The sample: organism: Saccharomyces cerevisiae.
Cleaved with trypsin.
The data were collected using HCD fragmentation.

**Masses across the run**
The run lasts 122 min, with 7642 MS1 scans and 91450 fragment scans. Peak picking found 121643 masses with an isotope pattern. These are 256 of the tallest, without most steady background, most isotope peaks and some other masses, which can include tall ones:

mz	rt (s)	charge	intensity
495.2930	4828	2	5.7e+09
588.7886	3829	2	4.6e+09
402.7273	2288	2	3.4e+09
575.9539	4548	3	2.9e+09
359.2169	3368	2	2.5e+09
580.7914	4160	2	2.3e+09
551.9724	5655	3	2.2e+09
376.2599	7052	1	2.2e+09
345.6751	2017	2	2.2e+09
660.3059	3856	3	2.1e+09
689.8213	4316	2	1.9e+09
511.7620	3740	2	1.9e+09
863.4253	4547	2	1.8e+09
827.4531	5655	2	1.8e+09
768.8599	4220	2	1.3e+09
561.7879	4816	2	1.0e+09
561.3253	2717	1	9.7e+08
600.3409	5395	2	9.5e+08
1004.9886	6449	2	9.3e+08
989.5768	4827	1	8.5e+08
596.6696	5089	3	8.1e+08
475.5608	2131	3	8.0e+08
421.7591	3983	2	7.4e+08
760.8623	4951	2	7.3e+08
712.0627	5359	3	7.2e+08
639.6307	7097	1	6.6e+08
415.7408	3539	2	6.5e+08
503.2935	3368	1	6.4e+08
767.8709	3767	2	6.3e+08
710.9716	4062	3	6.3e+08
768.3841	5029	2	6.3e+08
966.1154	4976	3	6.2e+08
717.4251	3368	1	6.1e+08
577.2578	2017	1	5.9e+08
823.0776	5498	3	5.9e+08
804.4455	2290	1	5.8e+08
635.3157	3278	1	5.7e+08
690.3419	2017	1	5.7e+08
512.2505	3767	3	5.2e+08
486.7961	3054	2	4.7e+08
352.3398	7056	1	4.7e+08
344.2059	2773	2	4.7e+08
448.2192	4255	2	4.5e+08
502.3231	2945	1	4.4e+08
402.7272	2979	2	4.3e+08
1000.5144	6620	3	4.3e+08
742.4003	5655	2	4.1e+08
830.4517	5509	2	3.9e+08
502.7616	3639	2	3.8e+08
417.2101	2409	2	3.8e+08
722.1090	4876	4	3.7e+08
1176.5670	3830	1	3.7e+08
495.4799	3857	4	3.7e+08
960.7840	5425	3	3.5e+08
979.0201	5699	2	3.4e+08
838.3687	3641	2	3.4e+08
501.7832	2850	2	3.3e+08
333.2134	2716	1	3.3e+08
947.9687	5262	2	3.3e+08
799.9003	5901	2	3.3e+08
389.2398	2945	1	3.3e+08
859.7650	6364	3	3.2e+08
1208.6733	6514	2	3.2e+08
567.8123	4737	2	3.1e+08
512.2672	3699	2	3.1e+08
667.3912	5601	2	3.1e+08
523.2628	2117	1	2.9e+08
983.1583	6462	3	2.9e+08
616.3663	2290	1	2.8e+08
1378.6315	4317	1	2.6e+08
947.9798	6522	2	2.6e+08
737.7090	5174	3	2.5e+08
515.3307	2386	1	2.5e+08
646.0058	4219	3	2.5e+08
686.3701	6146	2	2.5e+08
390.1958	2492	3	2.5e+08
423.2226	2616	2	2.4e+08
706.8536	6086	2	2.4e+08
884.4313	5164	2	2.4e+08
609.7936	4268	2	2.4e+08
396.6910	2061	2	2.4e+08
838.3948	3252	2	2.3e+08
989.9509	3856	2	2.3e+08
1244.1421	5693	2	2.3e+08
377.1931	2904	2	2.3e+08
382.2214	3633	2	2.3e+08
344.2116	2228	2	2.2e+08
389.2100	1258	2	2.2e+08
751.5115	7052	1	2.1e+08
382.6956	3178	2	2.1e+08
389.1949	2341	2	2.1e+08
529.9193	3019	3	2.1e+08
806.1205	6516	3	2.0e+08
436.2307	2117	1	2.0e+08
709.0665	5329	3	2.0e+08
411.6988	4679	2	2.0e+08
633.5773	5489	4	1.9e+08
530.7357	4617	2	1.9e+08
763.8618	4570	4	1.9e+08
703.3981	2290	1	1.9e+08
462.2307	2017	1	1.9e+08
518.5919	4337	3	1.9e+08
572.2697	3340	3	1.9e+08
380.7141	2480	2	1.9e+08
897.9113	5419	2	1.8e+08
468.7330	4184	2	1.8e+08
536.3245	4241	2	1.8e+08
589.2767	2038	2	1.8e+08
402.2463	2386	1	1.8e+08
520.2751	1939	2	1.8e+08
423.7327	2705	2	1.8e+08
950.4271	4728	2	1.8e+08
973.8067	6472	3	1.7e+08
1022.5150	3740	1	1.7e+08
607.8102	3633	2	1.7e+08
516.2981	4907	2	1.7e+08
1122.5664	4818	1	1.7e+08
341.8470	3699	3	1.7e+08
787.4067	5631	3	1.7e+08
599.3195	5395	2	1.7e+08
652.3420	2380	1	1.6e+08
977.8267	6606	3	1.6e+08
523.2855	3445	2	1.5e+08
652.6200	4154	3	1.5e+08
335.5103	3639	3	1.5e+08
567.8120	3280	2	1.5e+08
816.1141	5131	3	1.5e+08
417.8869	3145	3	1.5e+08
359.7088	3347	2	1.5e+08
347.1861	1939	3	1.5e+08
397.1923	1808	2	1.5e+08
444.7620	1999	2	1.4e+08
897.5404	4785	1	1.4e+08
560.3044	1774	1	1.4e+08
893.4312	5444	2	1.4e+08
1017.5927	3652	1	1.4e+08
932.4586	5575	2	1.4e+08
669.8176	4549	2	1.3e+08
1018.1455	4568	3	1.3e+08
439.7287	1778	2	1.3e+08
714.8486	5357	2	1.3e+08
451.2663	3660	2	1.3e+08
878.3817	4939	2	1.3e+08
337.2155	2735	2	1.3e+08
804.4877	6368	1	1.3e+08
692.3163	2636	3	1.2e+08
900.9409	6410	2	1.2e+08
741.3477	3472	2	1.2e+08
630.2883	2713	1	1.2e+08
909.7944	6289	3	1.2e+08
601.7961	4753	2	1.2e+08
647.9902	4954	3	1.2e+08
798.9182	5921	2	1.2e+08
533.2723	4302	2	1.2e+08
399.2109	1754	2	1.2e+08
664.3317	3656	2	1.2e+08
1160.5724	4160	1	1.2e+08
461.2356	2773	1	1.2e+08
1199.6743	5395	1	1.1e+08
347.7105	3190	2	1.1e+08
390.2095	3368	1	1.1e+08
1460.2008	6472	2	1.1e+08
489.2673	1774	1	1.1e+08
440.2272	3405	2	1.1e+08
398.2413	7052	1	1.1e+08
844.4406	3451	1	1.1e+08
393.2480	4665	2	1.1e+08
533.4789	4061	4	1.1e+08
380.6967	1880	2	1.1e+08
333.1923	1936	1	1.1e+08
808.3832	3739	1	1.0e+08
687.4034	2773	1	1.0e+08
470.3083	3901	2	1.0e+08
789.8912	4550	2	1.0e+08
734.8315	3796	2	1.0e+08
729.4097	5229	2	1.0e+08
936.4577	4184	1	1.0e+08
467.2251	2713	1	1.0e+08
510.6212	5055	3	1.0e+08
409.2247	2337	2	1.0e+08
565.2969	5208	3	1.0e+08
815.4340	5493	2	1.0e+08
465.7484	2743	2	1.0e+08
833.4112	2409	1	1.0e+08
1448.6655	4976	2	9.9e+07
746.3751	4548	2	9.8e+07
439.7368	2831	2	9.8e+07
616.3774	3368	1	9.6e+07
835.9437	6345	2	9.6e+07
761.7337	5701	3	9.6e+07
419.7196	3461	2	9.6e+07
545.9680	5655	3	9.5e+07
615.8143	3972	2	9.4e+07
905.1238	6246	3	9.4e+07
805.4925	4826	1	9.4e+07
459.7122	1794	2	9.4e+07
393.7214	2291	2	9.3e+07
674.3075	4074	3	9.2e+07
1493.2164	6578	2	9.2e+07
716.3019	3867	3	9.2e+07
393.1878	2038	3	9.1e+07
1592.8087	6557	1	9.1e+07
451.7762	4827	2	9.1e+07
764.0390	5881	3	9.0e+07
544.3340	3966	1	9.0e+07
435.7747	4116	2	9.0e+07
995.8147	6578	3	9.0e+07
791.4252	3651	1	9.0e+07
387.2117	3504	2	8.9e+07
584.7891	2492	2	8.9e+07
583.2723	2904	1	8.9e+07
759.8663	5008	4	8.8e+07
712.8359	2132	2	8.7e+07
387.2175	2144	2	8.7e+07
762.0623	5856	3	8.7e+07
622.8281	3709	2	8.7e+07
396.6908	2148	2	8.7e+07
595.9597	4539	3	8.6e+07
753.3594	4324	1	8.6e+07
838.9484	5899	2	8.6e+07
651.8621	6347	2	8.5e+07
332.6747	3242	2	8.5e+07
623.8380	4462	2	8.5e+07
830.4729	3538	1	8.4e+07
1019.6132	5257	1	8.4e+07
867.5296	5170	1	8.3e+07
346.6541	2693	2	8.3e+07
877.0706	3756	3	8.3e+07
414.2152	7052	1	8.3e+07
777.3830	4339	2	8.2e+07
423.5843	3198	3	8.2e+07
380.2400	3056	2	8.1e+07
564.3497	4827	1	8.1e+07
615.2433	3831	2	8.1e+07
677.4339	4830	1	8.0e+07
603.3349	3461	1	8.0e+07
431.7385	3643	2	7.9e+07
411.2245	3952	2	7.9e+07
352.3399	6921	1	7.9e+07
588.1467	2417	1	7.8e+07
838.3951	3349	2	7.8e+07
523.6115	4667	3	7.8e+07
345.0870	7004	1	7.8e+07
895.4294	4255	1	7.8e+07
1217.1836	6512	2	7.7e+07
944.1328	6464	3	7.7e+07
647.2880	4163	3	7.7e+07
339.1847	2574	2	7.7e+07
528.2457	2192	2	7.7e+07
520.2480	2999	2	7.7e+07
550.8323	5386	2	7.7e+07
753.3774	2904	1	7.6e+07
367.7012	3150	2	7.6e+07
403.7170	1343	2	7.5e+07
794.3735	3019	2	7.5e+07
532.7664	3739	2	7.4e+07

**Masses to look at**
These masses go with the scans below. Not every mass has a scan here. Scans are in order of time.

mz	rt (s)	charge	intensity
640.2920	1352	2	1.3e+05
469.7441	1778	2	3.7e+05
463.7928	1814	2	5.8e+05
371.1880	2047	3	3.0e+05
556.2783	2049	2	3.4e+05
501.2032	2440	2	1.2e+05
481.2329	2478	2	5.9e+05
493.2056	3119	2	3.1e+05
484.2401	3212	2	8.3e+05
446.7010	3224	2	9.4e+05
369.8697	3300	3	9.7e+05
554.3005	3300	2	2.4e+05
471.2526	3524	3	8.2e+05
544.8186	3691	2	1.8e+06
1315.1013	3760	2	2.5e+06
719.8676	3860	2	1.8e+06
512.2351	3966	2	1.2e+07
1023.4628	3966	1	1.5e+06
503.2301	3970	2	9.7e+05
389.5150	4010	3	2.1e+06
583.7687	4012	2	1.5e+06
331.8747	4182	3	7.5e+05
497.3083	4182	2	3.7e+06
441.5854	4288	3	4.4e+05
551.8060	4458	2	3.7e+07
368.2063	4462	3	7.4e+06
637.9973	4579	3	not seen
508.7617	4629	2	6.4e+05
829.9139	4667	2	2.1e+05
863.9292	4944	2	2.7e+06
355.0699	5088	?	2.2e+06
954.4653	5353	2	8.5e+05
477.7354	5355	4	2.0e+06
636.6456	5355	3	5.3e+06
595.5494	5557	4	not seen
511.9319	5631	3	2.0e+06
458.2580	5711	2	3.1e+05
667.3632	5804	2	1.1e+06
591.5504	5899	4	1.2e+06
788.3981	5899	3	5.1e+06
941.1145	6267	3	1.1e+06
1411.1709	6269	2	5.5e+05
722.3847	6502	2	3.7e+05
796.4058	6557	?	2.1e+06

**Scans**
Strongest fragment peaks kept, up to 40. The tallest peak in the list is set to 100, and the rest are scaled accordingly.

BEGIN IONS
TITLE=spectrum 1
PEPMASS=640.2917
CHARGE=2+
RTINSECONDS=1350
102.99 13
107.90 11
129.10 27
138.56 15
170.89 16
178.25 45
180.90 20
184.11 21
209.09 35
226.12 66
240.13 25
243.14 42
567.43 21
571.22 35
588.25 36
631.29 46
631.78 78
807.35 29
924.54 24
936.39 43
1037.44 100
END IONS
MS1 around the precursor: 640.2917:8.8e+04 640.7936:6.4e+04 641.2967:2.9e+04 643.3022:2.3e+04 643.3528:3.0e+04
First choice: NKTENNSESEK
Certainty: 90%
Labelled peaks:
ion	m/z
y1-18	129.10
b2-17	226.12
b2	243.14
p-18(2+)	631.29
p-17(2+)	631.78
y7	807.35
y8	936.39
y9	1037.44

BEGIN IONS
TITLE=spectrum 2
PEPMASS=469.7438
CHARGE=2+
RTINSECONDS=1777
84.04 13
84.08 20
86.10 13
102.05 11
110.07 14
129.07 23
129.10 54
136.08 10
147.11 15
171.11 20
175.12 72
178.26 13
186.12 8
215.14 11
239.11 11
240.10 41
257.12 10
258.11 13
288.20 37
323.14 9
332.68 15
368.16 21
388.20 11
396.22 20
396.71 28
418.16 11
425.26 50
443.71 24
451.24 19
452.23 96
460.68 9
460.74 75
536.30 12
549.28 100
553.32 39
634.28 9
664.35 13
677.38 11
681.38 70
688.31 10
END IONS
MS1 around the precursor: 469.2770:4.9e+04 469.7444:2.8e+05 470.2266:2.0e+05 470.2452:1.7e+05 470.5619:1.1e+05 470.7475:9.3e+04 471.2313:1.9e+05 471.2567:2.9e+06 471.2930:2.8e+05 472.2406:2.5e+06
First choice: EQQQHLR
Certainty: 98%
Labelled peaks:
ion	m/z
imm(E-18)	84.04
imm(L/I)	86.10
a1	102.05
imm(H)	110.07
y1	175.12
b2-18	240.10
int QQ	257.12
b2	258.11
y2	288.20
y5-17(2+)	332.68
b3-18	368.16
y6-17(2+)	396.71
y3	425.26
p-18(2+)	460.74
y4-17	536.30
y4	553.32
y5-17	664.35
y5	681.38

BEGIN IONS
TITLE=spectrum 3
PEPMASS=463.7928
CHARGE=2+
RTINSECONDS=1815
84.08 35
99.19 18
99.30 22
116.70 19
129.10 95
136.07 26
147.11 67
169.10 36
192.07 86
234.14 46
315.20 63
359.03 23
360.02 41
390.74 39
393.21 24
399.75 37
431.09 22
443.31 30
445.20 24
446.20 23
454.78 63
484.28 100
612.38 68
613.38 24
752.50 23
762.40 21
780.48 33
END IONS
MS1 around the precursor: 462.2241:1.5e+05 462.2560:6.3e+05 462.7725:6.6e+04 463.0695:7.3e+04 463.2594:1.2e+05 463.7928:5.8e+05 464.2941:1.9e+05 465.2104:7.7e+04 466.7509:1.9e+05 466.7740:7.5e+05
First choice: RLVDKPAK
Certainty: 80%
Labelled peaks:
ion	m/z
imm(K-17)	84.08
y1-18	129.10
y1	147.11
int PA	169.10
y3	315.20
b7(2+)	390.74
y4	443.31
p-18(2+)	454.78
b4	484.28
b5	612.38
b7	780.48

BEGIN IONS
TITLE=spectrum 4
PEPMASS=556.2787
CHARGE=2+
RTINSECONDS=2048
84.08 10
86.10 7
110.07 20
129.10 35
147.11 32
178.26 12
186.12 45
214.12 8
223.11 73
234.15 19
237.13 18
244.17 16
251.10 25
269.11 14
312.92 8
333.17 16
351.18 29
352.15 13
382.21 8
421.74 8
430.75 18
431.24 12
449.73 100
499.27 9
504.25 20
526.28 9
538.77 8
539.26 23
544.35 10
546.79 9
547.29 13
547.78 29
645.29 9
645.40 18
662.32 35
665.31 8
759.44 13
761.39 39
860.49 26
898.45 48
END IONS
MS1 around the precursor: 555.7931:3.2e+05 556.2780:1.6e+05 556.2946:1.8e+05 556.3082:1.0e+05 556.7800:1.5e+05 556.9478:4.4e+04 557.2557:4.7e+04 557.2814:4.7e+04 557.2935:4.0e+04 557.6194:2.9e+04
First choice: NVHVNENASK
Certainty: 99%
Labelled peaks:
ion	m/z
imm(K-17)	84.08
imm(H)	110.07
y1-18	129.10
y1	147.11
a2	186.12
b2	214.12
y2	234.15
int VH	237.13
b3-18	333.17
b3	351.18
y8(2+)	449.73
y9(2+)	499.27
p-17(2+)	547.78
y6-17	645.29
y6	662.32
y7	761.39
y8	898.45

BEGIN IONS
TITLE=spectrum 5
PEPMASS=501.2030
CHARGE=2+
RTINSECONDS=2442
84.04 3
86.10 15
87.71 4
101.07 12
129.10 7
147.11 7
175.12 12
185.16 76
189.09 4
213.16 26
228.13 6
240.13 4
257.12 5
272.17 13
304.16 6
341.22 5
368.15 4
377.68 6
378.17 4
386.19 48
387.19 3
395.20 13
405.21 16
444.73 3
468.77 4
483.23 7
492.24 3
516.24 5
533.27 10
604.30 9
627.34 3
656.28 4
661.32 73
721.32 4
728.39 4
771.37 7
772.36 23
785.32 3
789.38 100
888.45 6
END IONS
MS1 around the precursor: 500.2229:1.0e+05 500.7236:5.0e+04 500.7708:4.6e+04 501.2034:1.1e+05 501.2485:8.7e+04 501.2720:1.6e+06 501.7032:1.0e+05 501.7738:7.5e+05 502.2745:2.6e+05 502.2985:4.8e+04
First choice: DTENM(ox)GYR
Certainty: 90%
Labelled peaks:
ion	m/z
imm(E-18)	84.04
y1	175.12
a2	189.09
y3-17	378.17
y3	395.20
y5	656.28
y6	785.32

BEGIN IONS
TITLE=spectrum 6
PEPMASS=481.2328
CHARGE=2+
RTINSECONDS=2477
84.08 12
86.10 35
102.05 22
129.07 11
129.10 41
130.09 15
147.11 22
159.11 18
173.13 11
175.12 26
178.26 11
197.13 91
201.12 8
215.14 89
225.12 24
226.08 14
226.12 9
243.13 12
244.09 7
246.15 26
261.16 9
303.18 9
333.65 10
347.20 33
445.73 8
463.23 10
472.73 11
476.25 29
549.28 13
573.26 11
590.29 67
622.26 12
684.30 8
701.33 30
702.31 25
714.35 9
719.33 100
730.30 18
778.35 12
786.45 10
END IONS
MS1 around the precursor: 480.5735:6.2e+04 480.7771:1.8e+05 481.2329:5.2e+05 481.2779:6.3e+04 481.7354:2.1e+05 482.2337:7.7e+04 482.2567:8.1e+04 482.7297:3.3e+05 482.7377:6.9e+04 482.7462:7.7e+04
First choice: EIENETAR
Certainty: 99%
Labelled peaks:
ion	m/z
imm(L/I)	86.10
a1	102.05
y1	175.12
a2	215.14
b2-18	225.12
int EN-18	226.08
b2	243.13
int EN	244.09
y2	246.15
y3	347.20
y4	476.25
y5-17	573.26
y5	590.29
y6	719.33

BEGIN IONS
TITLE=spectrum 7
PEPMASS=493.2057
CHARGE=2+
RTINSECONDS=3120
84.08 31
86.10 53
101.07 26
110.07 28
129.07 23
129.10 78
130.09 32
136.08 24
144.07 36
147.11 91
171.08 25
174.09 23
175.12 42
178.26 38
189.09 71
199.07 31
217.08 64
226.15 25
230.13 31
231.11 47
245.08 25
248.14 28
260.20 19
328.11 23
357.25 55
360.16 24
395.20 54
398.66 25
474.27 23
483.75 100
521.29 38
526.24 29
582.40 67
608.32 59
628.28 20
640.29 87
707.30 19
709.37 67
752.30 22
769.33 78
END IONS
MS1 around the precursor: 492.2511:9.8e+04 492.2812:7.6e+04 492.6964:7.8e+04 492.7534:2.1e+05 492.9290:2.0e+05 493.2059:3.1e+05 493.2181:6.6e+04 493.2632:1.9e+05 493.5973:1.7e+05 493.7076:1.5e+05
Relative to scan 5, this peptide measures about 15.99 Da lighter. The peaks in common include scan 5's y1 and y3. Shifted by that mass: that scan's y5 to 640.29, y6 to 769.33.
First choice: DTENMGYR
Certainty: 99%
Labelled peaks:
ion	m/z
imm(Y)	136.08
y1	175.12
a2	189.09
b2-18	199.07
b2	217.08
b3-18	328.11
y3	395.20
y4	526.24
y5	640.29
y6-17	752.30
y6	769.33

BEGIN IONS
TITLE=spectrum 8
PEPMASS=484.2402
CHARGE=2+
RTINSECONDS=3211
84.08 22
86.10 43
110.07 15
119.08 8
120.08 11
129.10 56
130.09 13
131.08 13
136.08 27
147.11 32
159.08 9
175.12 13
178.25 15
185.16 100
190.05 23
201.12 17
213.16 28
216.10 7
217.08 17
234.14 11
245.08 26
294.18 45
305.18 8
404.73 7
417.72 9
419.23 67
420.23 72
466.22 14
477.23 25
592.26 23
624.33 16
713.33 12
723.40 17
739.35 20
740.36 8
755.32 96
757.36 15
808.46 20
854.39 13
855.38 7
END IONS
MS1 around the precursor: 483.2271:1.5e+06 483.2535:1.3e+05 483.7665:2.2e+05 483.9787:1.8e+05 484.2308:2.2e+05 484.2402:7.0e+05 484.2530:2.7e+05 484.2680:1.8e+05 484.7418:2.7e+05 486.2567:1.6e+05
First choice: LVYDGDASK
Certainty: 99%
Labelled peaks:
ion	m/z
imm(K-17)	84.08
imm(L/I)	86.10
y1-18	129.10
y1-17	130.09
int AS-28	131.08
imm(Y)	136.08
y1	147.11
int AS	159.08
a2	185.16
b2	213.16
y2	234.14
y3	305.18
y5	477.23
y6	592.26
y7	755.32
y8	854.39

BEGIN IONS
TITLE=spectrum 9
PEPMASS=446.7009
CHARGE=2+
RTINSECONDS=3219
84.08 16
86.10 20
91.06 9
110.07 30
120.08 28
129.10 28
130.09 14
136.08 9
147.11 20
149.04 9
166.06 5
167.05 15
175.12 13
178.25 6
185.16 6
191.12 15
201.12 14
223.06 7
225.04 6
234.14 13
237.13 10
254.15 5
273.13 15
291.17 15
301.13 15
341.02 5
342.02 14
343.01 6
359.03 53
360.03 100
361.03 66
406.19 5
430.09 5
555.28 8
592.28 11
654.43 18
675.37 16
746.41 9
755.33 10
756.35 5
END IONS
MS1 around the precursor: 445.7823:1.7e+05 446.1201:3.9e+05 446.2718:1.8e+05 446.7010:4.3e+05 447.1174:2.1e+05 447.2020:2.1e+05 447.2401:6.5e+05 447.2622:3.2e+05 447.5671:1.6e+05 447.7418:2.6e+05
First choice: HYWDGSK
Certainty: 99%
Labelled peaks:
ion	m/z
imm(K-17)	84.08
imm(H)	110.07
y1-18	129.10
y1-17	130.09
imm(Y)	136.08
y1	147.11
y2	234.14
a2	273.13
y3	291.17
b2	301.13
y4	406.19
y5	592.28
y6	755.33

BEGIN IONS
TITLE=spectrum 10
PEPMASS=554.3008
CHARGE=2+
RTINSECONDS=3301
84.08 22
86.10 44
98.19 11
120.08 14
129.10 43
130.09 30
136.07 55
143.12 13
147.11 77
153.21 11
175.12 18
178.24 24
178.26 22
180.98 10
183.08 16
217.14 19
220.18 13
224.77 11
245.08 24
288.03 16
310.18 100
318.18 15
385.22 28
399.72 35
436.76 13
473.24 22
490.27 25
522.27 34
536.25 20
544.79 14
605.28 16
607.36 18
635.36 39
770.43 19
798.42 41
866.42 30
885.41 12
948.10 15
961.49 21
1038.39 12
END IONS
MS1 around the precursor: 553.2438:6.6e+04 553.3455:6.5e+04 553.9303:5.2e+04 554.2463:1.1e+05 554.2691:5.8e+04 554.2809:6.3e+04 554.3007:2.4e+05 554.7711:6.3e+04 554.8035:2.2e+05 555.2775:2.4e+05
First choice: RLDHIYYK
Certainty: 98%
Labelled peaks:
ion	m/z
imm(K-17)	84.08
imm(L/I)	86.10
y1-18	129.10
y1-17	130.09
imm(Y)	136.07
y1	147.11
y2	310.18
b5(2+)	318.18
b3	385.22
b6(2+)	399.72
y3	473.24
b4	522.27
a5	607.36
b5	635.36
a6	770.43
b6	798.42
b7	961.49

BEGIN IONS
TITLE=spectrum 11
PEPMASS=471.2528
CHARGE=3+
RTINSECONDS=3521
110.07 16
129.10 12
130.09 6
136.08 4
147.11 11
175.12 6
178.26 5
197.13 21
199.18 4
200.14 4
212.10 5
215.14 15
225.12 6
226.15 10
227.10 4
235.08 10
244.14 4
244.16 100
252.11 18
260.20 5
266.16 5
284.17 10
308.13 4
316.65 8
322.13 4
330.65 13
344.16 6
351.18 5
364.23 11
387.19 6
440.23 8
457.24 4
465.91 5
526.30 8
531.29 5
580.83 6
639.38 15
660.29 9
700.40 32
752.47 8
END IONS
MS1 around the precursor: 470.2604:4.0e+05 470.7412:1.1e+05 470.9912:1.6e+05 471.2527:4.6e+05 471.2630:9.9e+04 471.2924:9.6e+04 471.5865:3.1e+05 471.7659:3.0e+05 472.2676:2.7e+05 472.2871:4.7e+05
First choice: NHVN(deam)GHLLLEHK
Certainty: 95%
Labelled peaks:
ion	m/z
imm(H)	110.07
y1-18	129.10
y1-17	130.09
y1	147.11
b2-17	235.08
b2	252.11
y2-18	266.16
y2	284.17
b6-17(2+)	322.13
b6(2+)	330.65
b3	351.18
int HLL	364.23
b7(2+)	387.19
y4	526.30
y9(2+)	531.29
y10(2+)	580.83
y5	639.38
b6	660.29
y6	752.47

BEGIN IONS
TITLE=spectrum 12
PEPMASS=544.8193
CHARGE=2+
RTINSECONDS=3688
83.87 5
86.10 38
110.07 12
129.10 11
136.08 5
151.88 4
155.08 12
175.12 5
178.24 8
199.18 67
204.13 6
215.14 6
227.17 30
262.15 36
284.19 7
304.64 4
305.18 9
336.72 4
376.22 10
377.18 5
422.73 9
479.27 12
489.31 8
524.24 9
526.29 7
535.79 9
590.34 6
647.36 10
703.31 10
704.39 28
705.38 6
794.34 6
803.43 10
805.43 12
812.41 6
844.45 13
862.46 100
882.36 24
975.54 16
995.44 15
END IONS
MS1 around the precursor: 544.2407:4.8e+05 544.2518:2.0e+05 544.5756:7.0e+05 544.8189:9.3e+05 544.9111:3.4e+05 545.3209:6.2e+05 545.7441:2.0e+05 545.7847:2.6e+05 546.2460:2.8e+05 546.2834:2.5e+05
First choice: ILGTGGTIASKA
Certainty: 99%
Labelled peaks:
ion	m/z
imm(L/I)	86.10
a2	199.18
int TI	215.14
b2	227.17
b3	284.19
y3	305.18
y4	376.22
y10-18(2+)	422.73
y11-18(2+)	479.27
y5	489.31
y6	590.34
y7	647.36
y8	704.39
y9	805.43
y10-18	844.45
y10	862.46
y11	975.54

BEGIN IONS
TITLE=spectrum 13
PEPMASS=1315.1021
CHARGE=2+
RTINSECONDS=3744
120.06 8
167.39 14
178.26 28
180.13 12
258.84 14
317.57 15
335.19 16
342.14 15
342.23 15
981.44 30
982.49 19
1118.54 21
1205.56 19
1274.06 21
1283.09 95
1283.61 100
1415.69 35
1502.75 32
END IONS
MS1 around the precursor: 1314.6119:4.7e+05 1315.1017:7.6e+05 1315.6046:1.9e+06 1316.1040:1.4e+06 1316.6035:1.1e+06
First choice: [+42.0106]-M[+15.9949]ESQQLSQHSPISHGSAC[+71.0371]ASVTSK
Certainty: 60%
Labelled peaks:
ion	m/z
y3	335.19
y11	1118.54
y12	1205.56
y14	1415.69
y15	1502.75

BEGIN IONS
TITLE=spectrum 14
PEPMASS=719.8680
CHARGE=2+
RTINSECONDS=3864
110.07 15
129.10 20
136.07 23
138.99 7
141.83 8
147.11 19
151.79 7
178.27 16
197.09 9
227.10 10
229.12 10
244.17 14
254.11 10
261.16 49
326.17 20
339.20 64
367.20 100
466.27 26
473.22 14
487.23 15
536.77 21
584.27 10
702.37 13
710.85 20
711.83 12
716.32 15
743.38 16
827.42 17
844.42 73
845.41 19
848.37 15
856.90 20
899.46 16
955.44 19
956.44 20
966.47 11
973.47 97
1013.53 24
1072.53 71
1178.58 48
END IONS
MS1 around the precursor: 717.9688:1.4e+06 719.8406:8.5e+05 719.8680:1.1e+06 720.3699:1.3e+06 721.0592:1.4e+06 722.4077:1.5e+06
First choice: VN(-nh3)GIVETNRPDNK
Certainty: 70%
Labelled peaks:
ion	m/z
y1-18	129.10
y1	147.11
b2	197.09
int VE	229.12
b3	254.11
y2	261.16
a4	339.20
b4	367.20
b5	466.27
y8(2+)	487.23
y9(2+)	536.77
p-18(2+)	710.85
y6	743.38
y7	844.42
y8-18	955.44
y8-17	956.44
y8	973.47
y9	1072.53
b11	1178.58

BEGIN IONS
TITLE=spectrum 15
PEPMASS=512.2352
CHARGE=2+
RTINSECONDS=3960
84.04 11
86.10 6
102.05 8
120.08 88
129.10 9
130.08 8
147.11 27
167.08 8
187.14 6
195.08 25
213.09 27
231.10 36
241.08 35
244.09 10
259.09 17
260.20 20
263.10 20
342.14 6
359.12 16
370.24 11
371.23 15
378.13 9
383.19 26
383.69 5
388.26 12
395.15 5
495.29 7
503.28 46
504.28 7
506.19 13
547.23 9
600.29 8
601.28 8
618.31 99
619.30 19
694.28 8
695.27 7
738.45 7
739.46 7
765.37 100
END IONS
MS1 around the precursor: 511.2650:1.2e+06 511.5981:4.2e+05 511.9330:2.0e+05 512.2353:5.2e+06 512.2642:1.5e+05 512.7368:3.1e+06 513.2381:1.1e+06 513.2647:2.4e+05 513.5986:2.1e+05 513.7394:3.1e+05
First choice: EEFDDQLK
Certainty: 99%
Labelled peaks:
ion	m/z
imm(E-18)	84.04
imm(L/I)	86.10
a1	102.05
imm(F)	120.08
y1-18	129.10
y1-17	130.08
y1	147.11
a2	231.10
b2-18	241.08
int DQ	244.09
b2	259.09
y2	260.20
int FD	263.10
int DDQ	359.12
y3-17	371.23
int FDD	378.13
y6(2+)	383.19
y3	388.26
y4	503.28
int FDDQ	506.19
y5-18	600.29
y5-17	601.28
y5	618.31
y6	765.37

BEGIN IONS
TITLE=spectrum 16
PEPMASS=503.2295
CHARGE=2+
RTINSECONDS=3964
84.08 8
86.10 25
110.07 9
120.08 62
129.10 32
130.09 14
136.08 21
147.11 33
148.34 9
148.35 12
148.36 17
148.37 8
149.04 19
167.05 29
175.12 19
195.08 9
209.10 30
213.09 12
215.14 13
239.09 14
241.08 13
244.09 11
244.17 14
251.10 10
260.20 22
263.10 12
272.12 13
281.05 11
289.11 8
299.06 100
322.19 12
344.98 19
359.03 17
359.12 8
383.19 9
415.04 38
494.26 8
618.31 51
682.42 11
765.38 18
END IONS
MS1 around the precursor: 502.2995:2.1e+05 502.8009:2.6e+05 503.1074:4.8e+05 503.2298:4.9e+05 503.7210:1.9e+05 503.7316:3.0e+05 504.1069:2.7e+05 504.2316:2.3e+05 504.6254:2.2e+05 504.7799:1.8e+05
First choice: EE(-h2o)FDDQLK
Certainty: 45%
Lower-ranked matches: E(-h2o)EFDDQLK, probability 45%
The fragments leave the site open.
Labelled peaks for the leading candidate:
ion	m/z
imm(K-17)	84.08
imm(L/I)	86.10
imm(F)	120.08
y1-18	129.10
y1-17	130.09
y1	147.11
a2	213.09
b2	241.08
y2	260.20
int DDQ	359.12
y6(2+)	383.19
y5	618.31
y6	765.38

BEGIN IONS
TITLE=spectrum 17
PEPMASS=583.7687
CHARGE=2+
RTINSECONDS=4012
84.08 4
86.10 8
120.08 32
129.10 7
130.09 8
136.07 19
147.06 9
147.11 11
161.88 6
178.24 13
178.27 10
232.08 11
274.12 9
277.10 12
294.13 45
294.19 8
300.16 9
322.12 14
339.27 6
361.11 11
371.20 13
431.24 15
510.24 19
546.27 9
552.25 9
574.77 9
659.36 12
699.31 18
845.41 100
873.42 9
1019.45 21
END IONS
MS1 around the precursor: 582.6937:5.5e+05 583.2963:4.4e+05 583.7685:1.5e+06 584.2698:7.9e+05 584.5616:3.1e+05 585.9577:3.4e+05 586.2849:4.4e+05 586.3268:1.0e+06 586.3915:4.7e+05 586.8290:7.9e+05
First choice: FC[+71.0371]GEIDHFK
Certainty: 90%
Labelled peaks:
ion	m/z
imm(K-17)	84.08
imm(L/I)	86.10
imm(F)	120.08
y1-18	129.10
y1-17	130.09
y1	147.11
int C[+71.0371]G	232.08
a2	294.13
b2	322.12
y3	431.24
y8(2+)	510.24
y4	546.27
p-18(2+)	574.77
y5	659.36
y7	845.41
y8	1019.45

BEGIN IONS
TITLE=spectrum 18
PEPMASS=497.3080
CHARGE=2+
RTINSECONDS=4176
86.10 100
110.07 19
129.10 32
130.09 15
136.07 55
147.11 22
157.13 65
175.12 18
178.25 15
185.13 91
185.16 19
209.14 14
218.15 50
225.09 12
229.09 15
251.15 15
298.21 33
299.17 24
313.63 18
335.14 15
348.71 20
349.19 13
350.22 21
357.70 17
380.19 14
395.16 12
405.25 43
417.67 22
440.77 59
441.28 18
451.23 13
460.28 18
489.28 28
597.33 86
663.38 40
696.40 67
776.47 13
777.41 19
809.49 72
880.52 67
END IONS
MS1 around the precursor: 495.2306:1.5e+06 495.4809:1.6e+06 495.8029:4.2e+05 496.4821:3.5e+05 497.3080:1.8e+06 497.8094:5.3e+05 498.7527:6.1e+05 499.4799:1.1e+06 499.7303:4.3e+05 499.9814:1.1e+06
First choice: IALVHLEAK
Certainty: 99%
Labelled peaks:
ion	m/z
imm(L/I)	86.10
imm(H)	110.07
y1-18	129.10
y1-17	130.09
y1	147.11
a2	157.13
b2	185.13
y2	218.15
int HL	251.15
b3	298.21
y5(2+)	299.17
y6(2+)	348.71
int LVH	350.22
int HLE	380.19
y7(2+)	405.25
y8(2+)	440.77
y4	460.28
y5	597.33
y6	696.40
b7	776.47
y7	809.49
y8	880.52

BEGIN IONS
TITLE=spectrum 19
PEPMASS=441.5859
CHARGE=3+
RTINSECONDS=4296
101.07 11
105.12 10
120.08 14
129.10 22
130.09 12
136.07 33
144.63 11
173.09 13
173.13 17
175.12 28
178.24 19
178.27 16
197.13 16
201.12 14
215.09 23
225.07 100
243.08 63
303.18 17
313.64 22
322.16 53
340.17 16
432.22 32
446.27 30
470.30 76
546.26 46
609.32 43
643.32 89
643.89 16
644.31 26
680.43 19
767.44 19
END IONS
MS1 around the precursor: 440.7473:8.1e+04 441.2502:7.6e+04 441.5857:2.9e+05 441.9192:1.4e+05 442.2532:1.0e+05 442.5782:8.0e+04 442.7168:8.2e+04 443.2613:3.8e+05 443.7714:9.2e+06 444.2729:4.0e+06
First choice: KVEIPLPNEAGR
Certainty: 99%
Labelled peaks:
ion	m/z
y1	175.12
y3	303.18
y6-17(2+)	313.64
y6(2+)	322.16
y4	432.22
b8(2+)	446.27
b4	470.30
y5	546.26
y6	643.32
b6	680.43

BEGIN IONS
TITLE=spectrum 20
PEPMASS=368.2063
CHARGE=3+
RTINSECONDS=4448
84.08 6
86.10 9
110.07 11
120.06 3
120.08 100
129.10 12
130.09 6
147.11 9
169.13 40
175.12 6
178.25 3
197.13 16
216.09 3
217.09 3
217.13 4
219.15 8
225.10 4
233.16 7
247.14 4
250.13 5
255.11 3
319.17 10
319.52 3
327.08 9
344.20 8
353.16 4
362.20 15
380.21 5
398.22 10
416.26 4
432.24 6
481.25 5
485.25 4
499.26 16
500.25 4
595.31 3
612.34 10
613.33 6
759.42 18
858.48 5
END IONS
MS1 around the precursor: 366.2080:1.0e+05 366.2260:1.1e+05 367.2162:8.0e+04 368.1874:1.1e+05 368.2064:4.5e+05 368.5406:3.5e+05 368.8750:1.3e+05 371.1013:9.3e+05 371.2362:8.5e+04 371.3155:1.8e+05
First choice: FPVFIHSQK
Certainty: 99%
Labelled peaks:
ion	m/z
imm(K-17)	84.08
imm(L/I)	86.10
imm(H)	110.07
imm(F)	120.08
y1-18	129.10
y1-17	130.09
y1	147.11
int PV-28	169.13
int PV	197.13
a2	217.13
int VF-28	219.15
int HS	225.10
int VF	247.14
y4(2+)	250.13
b3	344.20
y3	362.20
y6(2+)	380.21
int FIH	398.22
y4-18	481.25
int FIHS	485.25
y4	499.26
y5-17	595.31
y5	612.34
y6	759.42
y7	858.48

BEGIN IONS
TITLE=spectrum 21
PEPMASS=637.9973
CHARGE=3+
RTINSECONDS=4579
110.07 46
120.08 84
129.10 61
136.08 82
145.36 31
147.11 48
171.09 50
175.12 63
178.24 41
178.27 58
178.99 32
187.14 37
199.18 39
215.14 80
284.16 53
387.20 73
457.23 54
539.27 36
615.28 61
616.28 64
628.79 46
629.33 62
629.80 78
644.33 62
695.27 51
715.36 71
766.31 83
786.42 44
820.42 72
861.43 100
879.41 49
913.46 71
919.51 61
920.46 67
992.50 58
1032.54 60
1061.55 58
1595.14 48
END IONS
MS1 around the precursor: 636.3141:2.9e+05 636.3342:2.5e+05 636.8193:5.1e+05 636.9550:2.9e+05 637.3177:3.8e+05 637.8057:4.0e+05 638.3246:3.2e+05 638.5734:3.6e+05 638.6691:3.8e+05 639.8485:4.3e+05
First choice: TLPHGSNIVIIAC[+71.0371]DSGSR isolated at M+1
Certainty: 90%
Labelled peaks:
ion	m/z
imm(H)	110.07
y1	175.12
a2	187.14
b2	215.14
y6	695.27
y7	766.31
b8	820.42
y8	879.41
b9	919.51
y9	992.50

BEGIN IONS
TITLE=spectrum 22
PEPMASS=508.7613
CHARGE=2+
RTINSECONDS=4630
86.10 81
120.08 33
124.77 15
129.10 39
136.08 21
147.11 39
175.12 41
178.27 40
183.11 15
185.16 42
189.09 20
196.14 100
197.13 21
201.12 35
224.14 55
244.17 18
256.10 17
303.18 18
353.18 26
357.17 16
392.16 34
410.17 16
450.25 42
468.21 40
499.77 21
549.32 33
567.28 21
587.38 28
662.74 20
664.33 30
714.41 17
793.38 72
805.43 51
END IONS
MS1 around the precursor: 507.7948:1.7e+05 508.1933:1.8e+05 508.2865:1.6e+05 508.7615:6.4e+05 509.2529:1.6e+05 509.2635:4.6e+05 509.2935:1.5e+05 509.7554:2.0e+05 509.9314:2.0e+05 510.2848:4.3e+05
First choice: no reliable match

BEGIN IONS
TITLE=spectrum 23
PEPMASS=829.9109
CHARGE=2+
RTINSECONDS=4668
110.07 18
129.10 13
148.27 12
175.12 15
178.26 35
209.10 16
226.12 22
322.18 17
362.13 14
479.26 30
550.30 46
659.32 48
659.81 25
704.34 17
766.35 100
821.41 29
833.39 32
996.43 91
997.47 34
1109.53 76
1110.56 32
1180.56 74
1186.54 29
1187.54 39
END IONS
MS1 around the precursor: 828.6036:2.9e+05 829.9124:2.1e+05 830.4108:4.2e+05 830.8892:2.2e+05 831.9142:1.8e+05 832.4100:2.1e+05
First choice: LDIHAIYEEQQGSR
Certainty: 99%
Labelled peaks:
ion	m/z
imm(H)	110.07
y1	175.12
b4	479.26
b5	550.30
y11(2+)	659.32
y6	704.34
p-17(2+)	821.41
y7	833.39
y8	996.43
y9	1109.53
y10	1180.56

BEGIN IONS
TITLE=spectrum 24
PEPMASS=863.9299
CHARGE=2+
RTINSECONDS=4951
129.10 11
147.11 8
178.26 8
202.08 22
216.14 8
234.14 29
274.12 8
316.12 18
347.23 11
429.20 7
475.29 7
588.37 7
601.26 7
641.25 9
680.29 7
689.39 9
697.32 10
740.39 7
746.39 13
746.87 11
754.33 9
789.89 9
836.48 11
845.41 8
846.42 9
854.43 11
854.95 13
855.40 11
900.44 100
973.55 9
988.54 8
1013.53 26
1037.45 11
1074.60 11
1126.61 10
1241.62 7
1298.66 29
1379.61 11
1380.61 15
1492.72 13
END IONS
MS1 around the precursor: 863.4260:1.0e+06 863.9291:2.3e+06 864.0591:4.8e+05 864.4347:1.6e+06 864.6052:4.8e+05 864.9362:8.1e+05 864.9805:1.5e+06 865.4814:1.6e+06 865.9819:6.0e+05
First choice: NSNLGDIIPNDQGEIK
Certainty: 99%
Labelled peaks:
ion	m/z
y1-18	129.10
y1	147.11
b2	202.08
b3	316.12
b4	429.20
b6	601.26
int PNDQGE	641.25
b7-17	697.32
y8	900.44
y9	1013.53
y10	1126.61
y11	1241.62
y12	1298.66

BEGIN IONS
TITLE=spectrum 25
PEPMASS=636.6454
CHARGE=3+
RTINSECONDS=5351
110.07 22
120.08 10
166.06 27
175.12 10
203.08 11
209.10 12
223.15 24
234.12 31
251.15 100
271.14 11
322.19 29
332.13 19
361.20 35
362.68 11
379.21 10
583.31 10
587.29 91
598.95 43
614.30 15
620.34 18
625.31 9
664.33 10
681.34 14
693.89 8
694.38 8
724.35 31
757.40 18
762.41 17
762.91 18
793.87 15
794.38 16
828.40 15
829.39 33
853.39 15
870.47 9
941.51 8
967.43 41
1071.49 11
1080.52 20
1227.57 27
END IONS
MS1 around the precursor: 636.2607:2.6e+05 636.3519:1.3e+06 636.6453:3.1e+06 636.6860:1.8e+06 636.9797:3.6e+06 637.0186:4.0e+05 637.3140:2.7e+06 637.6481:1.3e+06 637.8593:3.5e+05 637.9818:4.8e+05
First choice: LHAMEVFLNEHPEWR
Certainty: 99%
Labelled peaks:
ion	m/z
imm(H)	110.07
imm(F)	120.08
y1	175.12
int AM	203.08
int HA	209.10
a2	223.15
b2	251.15
b3	322.19
int AME	332.13
y2	361.20
y5(2+)	362.68
y4	587.29
y14(3+)	598.95
y9(2+)	614.30
b6	681.34
y5	724.35
y12(2+)	793.87
b7	828.40
y13(2+)	829.39
y6	853.39
y7	967.43
y8	1080.52

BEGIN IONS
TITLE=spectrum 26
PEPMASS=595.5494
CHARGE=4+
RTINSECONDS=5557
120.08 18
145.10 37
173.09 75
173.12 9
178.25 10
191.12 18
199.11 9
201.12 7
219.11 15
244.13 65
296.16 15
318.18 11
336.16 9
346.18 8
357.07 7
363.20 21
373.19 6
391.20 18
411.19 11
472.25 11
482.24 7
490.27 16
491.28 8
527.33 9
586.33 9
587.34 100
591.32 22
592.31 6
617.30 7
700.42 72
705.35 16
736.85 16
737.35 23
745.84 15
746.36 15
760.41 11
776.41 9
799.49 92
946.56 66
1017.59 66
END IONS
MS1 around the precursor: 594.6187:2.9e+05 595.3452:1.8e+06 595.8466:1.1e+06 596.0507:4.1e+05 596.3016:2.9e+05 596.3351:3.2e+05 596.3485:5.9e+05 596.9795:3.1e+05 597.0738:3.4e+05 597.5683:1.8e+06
First choice: EEFDDKLKELQDIANPIM(ox)SK
Certainty: 60%
Labelled peaks:
ion	m/z
imm(F)	120.08
y5(2+)	296.16
y5	591.32
y6	705.35
b12-18(2+)	736.85
b12-17(2+)	737.35
b12(2+)	745.84
y7	776.41

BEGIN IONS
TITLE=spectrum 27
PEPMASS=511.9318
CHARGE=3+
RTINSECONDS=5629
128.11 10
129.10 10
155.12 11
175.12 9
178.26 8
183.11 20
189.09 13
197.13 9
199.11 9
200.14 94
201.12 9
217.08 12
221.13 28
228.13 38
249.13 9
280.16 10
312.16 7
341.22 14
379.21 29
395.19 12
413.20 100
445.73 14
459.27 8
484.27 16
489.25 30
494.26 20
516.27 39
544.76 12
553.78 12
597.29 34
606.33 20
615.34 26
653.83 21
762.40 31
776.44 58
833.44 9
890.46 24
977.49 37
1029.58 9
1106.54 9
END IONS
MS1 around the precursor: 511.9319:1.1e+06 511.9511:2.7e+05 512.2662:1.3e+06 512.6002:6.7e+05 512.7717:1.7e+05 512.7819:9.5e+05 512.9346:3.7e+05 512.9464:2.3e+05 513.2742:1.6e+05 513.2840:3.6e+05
First choice: NLLSESGAFVHGFR
Certainty: 99%
Labelled peaks:
ion	m/z
y1	175.12
int LS-18	183.11
int SE-28	189.09
a2	200.14
int LS	201.12
int SE	217.08
b2	228.13
b3	341.22
y3	379.21
y8(2+)	445.73
y9(2+)	489.25
y4	516.27
y10(2+)	553.78
y11(2+)	597.29
y5	615.34
y12(2+)	653.83
y6	762.40
y7	833.44
y8	890.46
y9	977.49
y10	1106.54

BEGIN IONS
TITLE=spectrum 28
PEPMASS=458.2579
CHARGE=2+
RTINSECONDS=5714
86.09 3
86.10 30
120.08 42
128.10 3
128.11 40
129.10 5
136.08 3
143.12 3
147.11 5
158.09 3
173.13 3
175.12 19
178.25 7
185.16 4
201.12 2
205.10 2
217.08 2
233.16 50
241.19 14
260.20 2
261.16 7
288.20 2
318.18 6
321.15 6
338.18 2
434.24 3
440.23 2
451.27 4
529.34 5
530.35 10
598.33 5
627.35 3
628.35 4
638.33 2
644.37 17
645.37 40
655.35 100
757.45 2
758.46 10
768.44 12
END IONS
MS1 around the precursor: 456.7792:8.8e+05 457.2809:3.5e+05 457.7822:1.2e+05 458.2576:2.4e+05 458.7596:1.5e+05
First choice: FIGFLYR
Certainty: 99%
Labelled peaks:
ion	m/z
imm(L/I)	86.10
imm(F)	120.08
imm(Y)	136.08
y1-17	158.09
y1	175.12
int GF	205.10
a2	233.16
b2	261.16
b3	318.18
y2-17	321.15
y2	338.18
y3-17	434.24
y3	451.27
y4	598.33
y5-17	638.33
y5	655.35
y6	768.44

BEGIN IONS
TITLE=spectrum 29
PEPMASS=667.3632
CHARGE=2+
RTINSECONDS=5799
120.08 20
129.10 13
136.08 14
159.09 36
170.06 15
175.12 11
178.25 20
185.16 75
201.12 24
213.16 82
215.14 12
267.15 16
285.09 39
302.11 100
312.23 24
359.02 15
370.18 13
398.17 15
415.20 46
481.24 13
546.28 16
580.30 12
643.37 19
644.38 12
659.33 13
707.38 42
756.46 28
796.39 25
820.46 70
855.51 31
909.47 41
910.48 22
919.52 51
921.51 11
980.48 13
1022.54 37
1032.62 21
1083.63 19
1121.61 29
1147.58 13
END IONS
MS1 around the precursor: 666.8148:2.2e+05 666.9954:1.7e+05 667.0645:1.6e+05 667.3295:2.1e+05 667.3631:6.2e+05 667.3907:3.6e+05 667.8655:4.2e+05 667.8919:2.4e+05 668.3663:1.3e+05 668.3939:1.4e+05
First choice: WDIVLSNM(ox)LVK
Certainty: 90%
Labelled peaks:
ion	m/z
y1-18	129.10
imm(W)	159.09
b2	302.11
b3	415.20
y6	707.38
y7-64	756.46
y7	820.46
y8	919.52
y9	1032.62
Apparently also in the isolation window: VIVILTDVYGNK, charge 2, m/z 667.39; its peaks: b2 213.16, b3 312.23, y4 481.24, y7 796.39, y8 909.47

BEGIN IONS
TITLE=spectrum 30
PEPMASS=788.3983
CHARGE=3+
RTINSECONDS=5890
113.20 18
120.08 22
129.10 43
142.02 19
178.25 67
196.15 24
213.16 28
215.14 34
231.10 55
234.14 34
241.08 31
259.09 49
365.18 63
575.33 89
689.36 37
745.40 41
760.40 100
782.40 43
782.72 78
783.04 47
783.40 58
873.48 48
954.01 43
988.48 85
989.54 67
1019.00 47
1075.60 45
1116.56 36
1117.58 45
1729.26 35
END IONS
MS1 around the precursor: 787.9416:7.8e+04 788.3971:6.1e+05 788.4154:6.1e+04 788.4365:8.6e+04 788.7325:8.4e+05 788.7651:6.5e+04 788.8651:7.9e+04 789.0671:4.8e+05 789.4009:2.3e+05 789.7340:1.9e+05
First choice: EEFDDKLKELQDIANPIMSK
Certainty: 90%
Labelled peaks:
ion	m/z
imm(F)	120.08
y1-18	129.10
a2	231.10
y2	234.14
b2-18	241.08
b2	259.09
y3	365.18
y5	575.33
y6	689.36
y7	760.40
p-18(3+)	782.40
p-17(3+)	782.72
y8	873.48
y10	1116.56
y19(2+)	1117.58

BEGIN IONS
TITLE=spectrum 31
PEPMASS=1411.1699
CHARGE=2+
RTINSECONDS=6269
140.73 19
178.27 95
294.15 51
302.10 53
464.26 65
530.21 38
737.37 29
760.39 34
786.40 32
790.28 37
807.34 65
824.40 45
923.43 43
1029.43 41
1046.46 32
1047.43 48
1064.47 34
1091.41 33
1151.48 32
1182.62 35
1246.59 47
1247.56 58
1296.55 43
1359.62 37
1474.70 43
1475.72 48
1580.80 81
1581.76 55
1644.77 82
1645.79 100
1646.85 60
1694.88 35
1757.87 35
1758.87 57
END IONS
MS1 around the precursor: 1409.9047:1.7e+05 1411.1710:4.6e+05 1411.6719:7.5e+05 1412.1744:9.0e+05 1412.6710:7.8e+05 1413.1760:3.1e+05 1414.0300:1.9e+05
First choice: ADDVENYGTVIGIDLGTTYSC[+71.0371]VAVM[+15.9949]K
Certainty: 90%
Labelled peaks:
ion	m/z
y2	294.15
b3	302.10
y4	464.26
b5	530.21
y6	737.37
b7-17	790.28
y7	824.40
b10-17	1047.43
b10	1064.47
y11	1246.59
y13	1474.70
y15-64	1580.80
y15	1644.77
y16	1757.87
y16 isotope	1758.87

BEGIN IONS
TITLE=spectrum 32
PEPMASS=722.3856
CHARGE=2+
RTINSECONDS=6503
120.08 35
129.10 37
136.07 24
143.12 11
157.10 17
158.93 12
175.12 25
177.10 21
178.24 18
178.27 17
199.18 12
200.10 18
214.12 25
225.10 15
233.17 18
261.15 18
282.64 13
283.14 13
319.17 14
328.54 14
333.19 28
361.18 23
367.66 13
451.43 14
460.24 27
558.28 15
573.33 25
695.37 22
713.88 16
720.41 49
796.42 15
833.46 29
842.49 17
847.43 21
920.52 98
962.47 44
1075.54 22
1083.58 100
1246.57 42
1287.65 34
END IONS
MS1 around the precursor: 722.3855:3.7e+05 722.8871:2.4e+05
First choice: GVGFYSLFLVADR
Certainty: 99%
Labelled peaks:
ion	m/z
imm(F)	120.08
a2	129.10
imm(Y)	136.07
b2	157.10
y1	175.12
b3	214.12
a4	333.19
b4	361.18
y4	460.24
y5	573.33
p-17(2+)	713.88
y6	720.41
y8	920.52
b10	1083.58
y11	1287.65

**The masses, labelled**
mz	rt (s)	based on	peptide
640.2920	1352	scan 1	NKTENNSESEK
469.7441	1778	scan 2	EQQQHLR
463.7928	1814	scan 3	RLVDKPAK (uncertain)
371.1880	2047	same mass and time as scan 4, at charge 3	NVHVNENASK
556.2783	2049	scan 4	NVHVNENASK
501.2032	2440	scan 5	DTENM(ox)GYR
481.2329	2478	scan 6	EIENETAR
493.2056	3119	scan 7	DTENMGYR
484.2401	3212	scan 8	LVYDGDASK
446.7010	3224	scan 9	HYWDGSK
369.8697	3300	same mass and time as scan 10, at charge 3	RLDHIYYK
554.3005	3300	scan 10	RLDHIYYK
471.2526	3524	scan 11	NHVN(deam)GHLLLEHK
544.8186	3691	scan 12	ILGTGGTIASKA
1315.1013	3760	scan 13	[+42.0106]-M[+15.9949]ESQQLSQHSPISHGSAC[+71.0371]ASVTSK (uncertain)
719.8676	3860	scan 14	VN(-nh3)GIVETNRPDNK (uncertain)
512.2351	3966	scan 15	EEFDDQLK
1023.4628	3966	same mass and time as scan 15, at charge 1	EEFDDQLK
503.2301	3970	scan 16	EE(-h2o)FDDQLK (site uncertain)
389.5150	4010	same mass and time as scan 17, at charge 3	FC[+71.0371]GEIDHFK
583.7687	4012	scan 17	FC[+71.0371]GEIDHFK
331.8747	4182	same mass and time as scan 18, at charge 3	IALVHLEAK
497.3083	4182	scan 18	IALVHLEAK
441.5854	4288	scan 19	KVEIPLPNEAGR
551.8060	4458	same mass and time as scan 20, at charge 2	FPVFIHSQK
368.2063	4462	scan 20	FPVFIHSQK
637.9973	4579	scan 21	TLPHGSNIVIIAC[+71.0371]DSGSR isolated at M+1
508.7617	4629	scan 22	no label
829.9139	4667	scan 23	LDIHAIYEEQQGSR
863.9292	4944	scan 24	NSNLGDIIPNDQGEIK
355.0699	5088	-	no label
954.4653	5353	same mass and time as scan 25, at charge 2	LHAMEVFLNEHPEWR
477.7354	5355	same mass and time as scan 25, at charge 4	LHAMEVFLNEHPEWR
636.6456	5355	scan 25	LHAMEVFLNEHPEWR
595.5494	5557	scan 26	EEFDDKLKELQDIANPIM(ox)SK (uncertain)
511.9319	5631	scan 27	NLLSESGAFVHGFR
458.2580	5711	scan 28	FIGFLYR
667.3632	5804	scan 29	WDIVLSNM(ox)LVK
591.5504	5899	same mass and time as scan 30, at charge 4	EEFDDKLKELQDIANPIMSK
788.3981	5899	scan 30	EEFDDKLKELQDIANPIMSK
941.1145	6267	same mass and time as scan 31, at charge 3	ADDVENYGTVIGIDLGTTYSC[+71.0371]VAVM[+15.9949]K
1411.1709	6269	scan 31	ADDVENYGTVIGIDLGTTYSC[+71.0371]VAVM[+15.9949]K
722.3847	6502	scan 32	GVGFYSLFLVADR
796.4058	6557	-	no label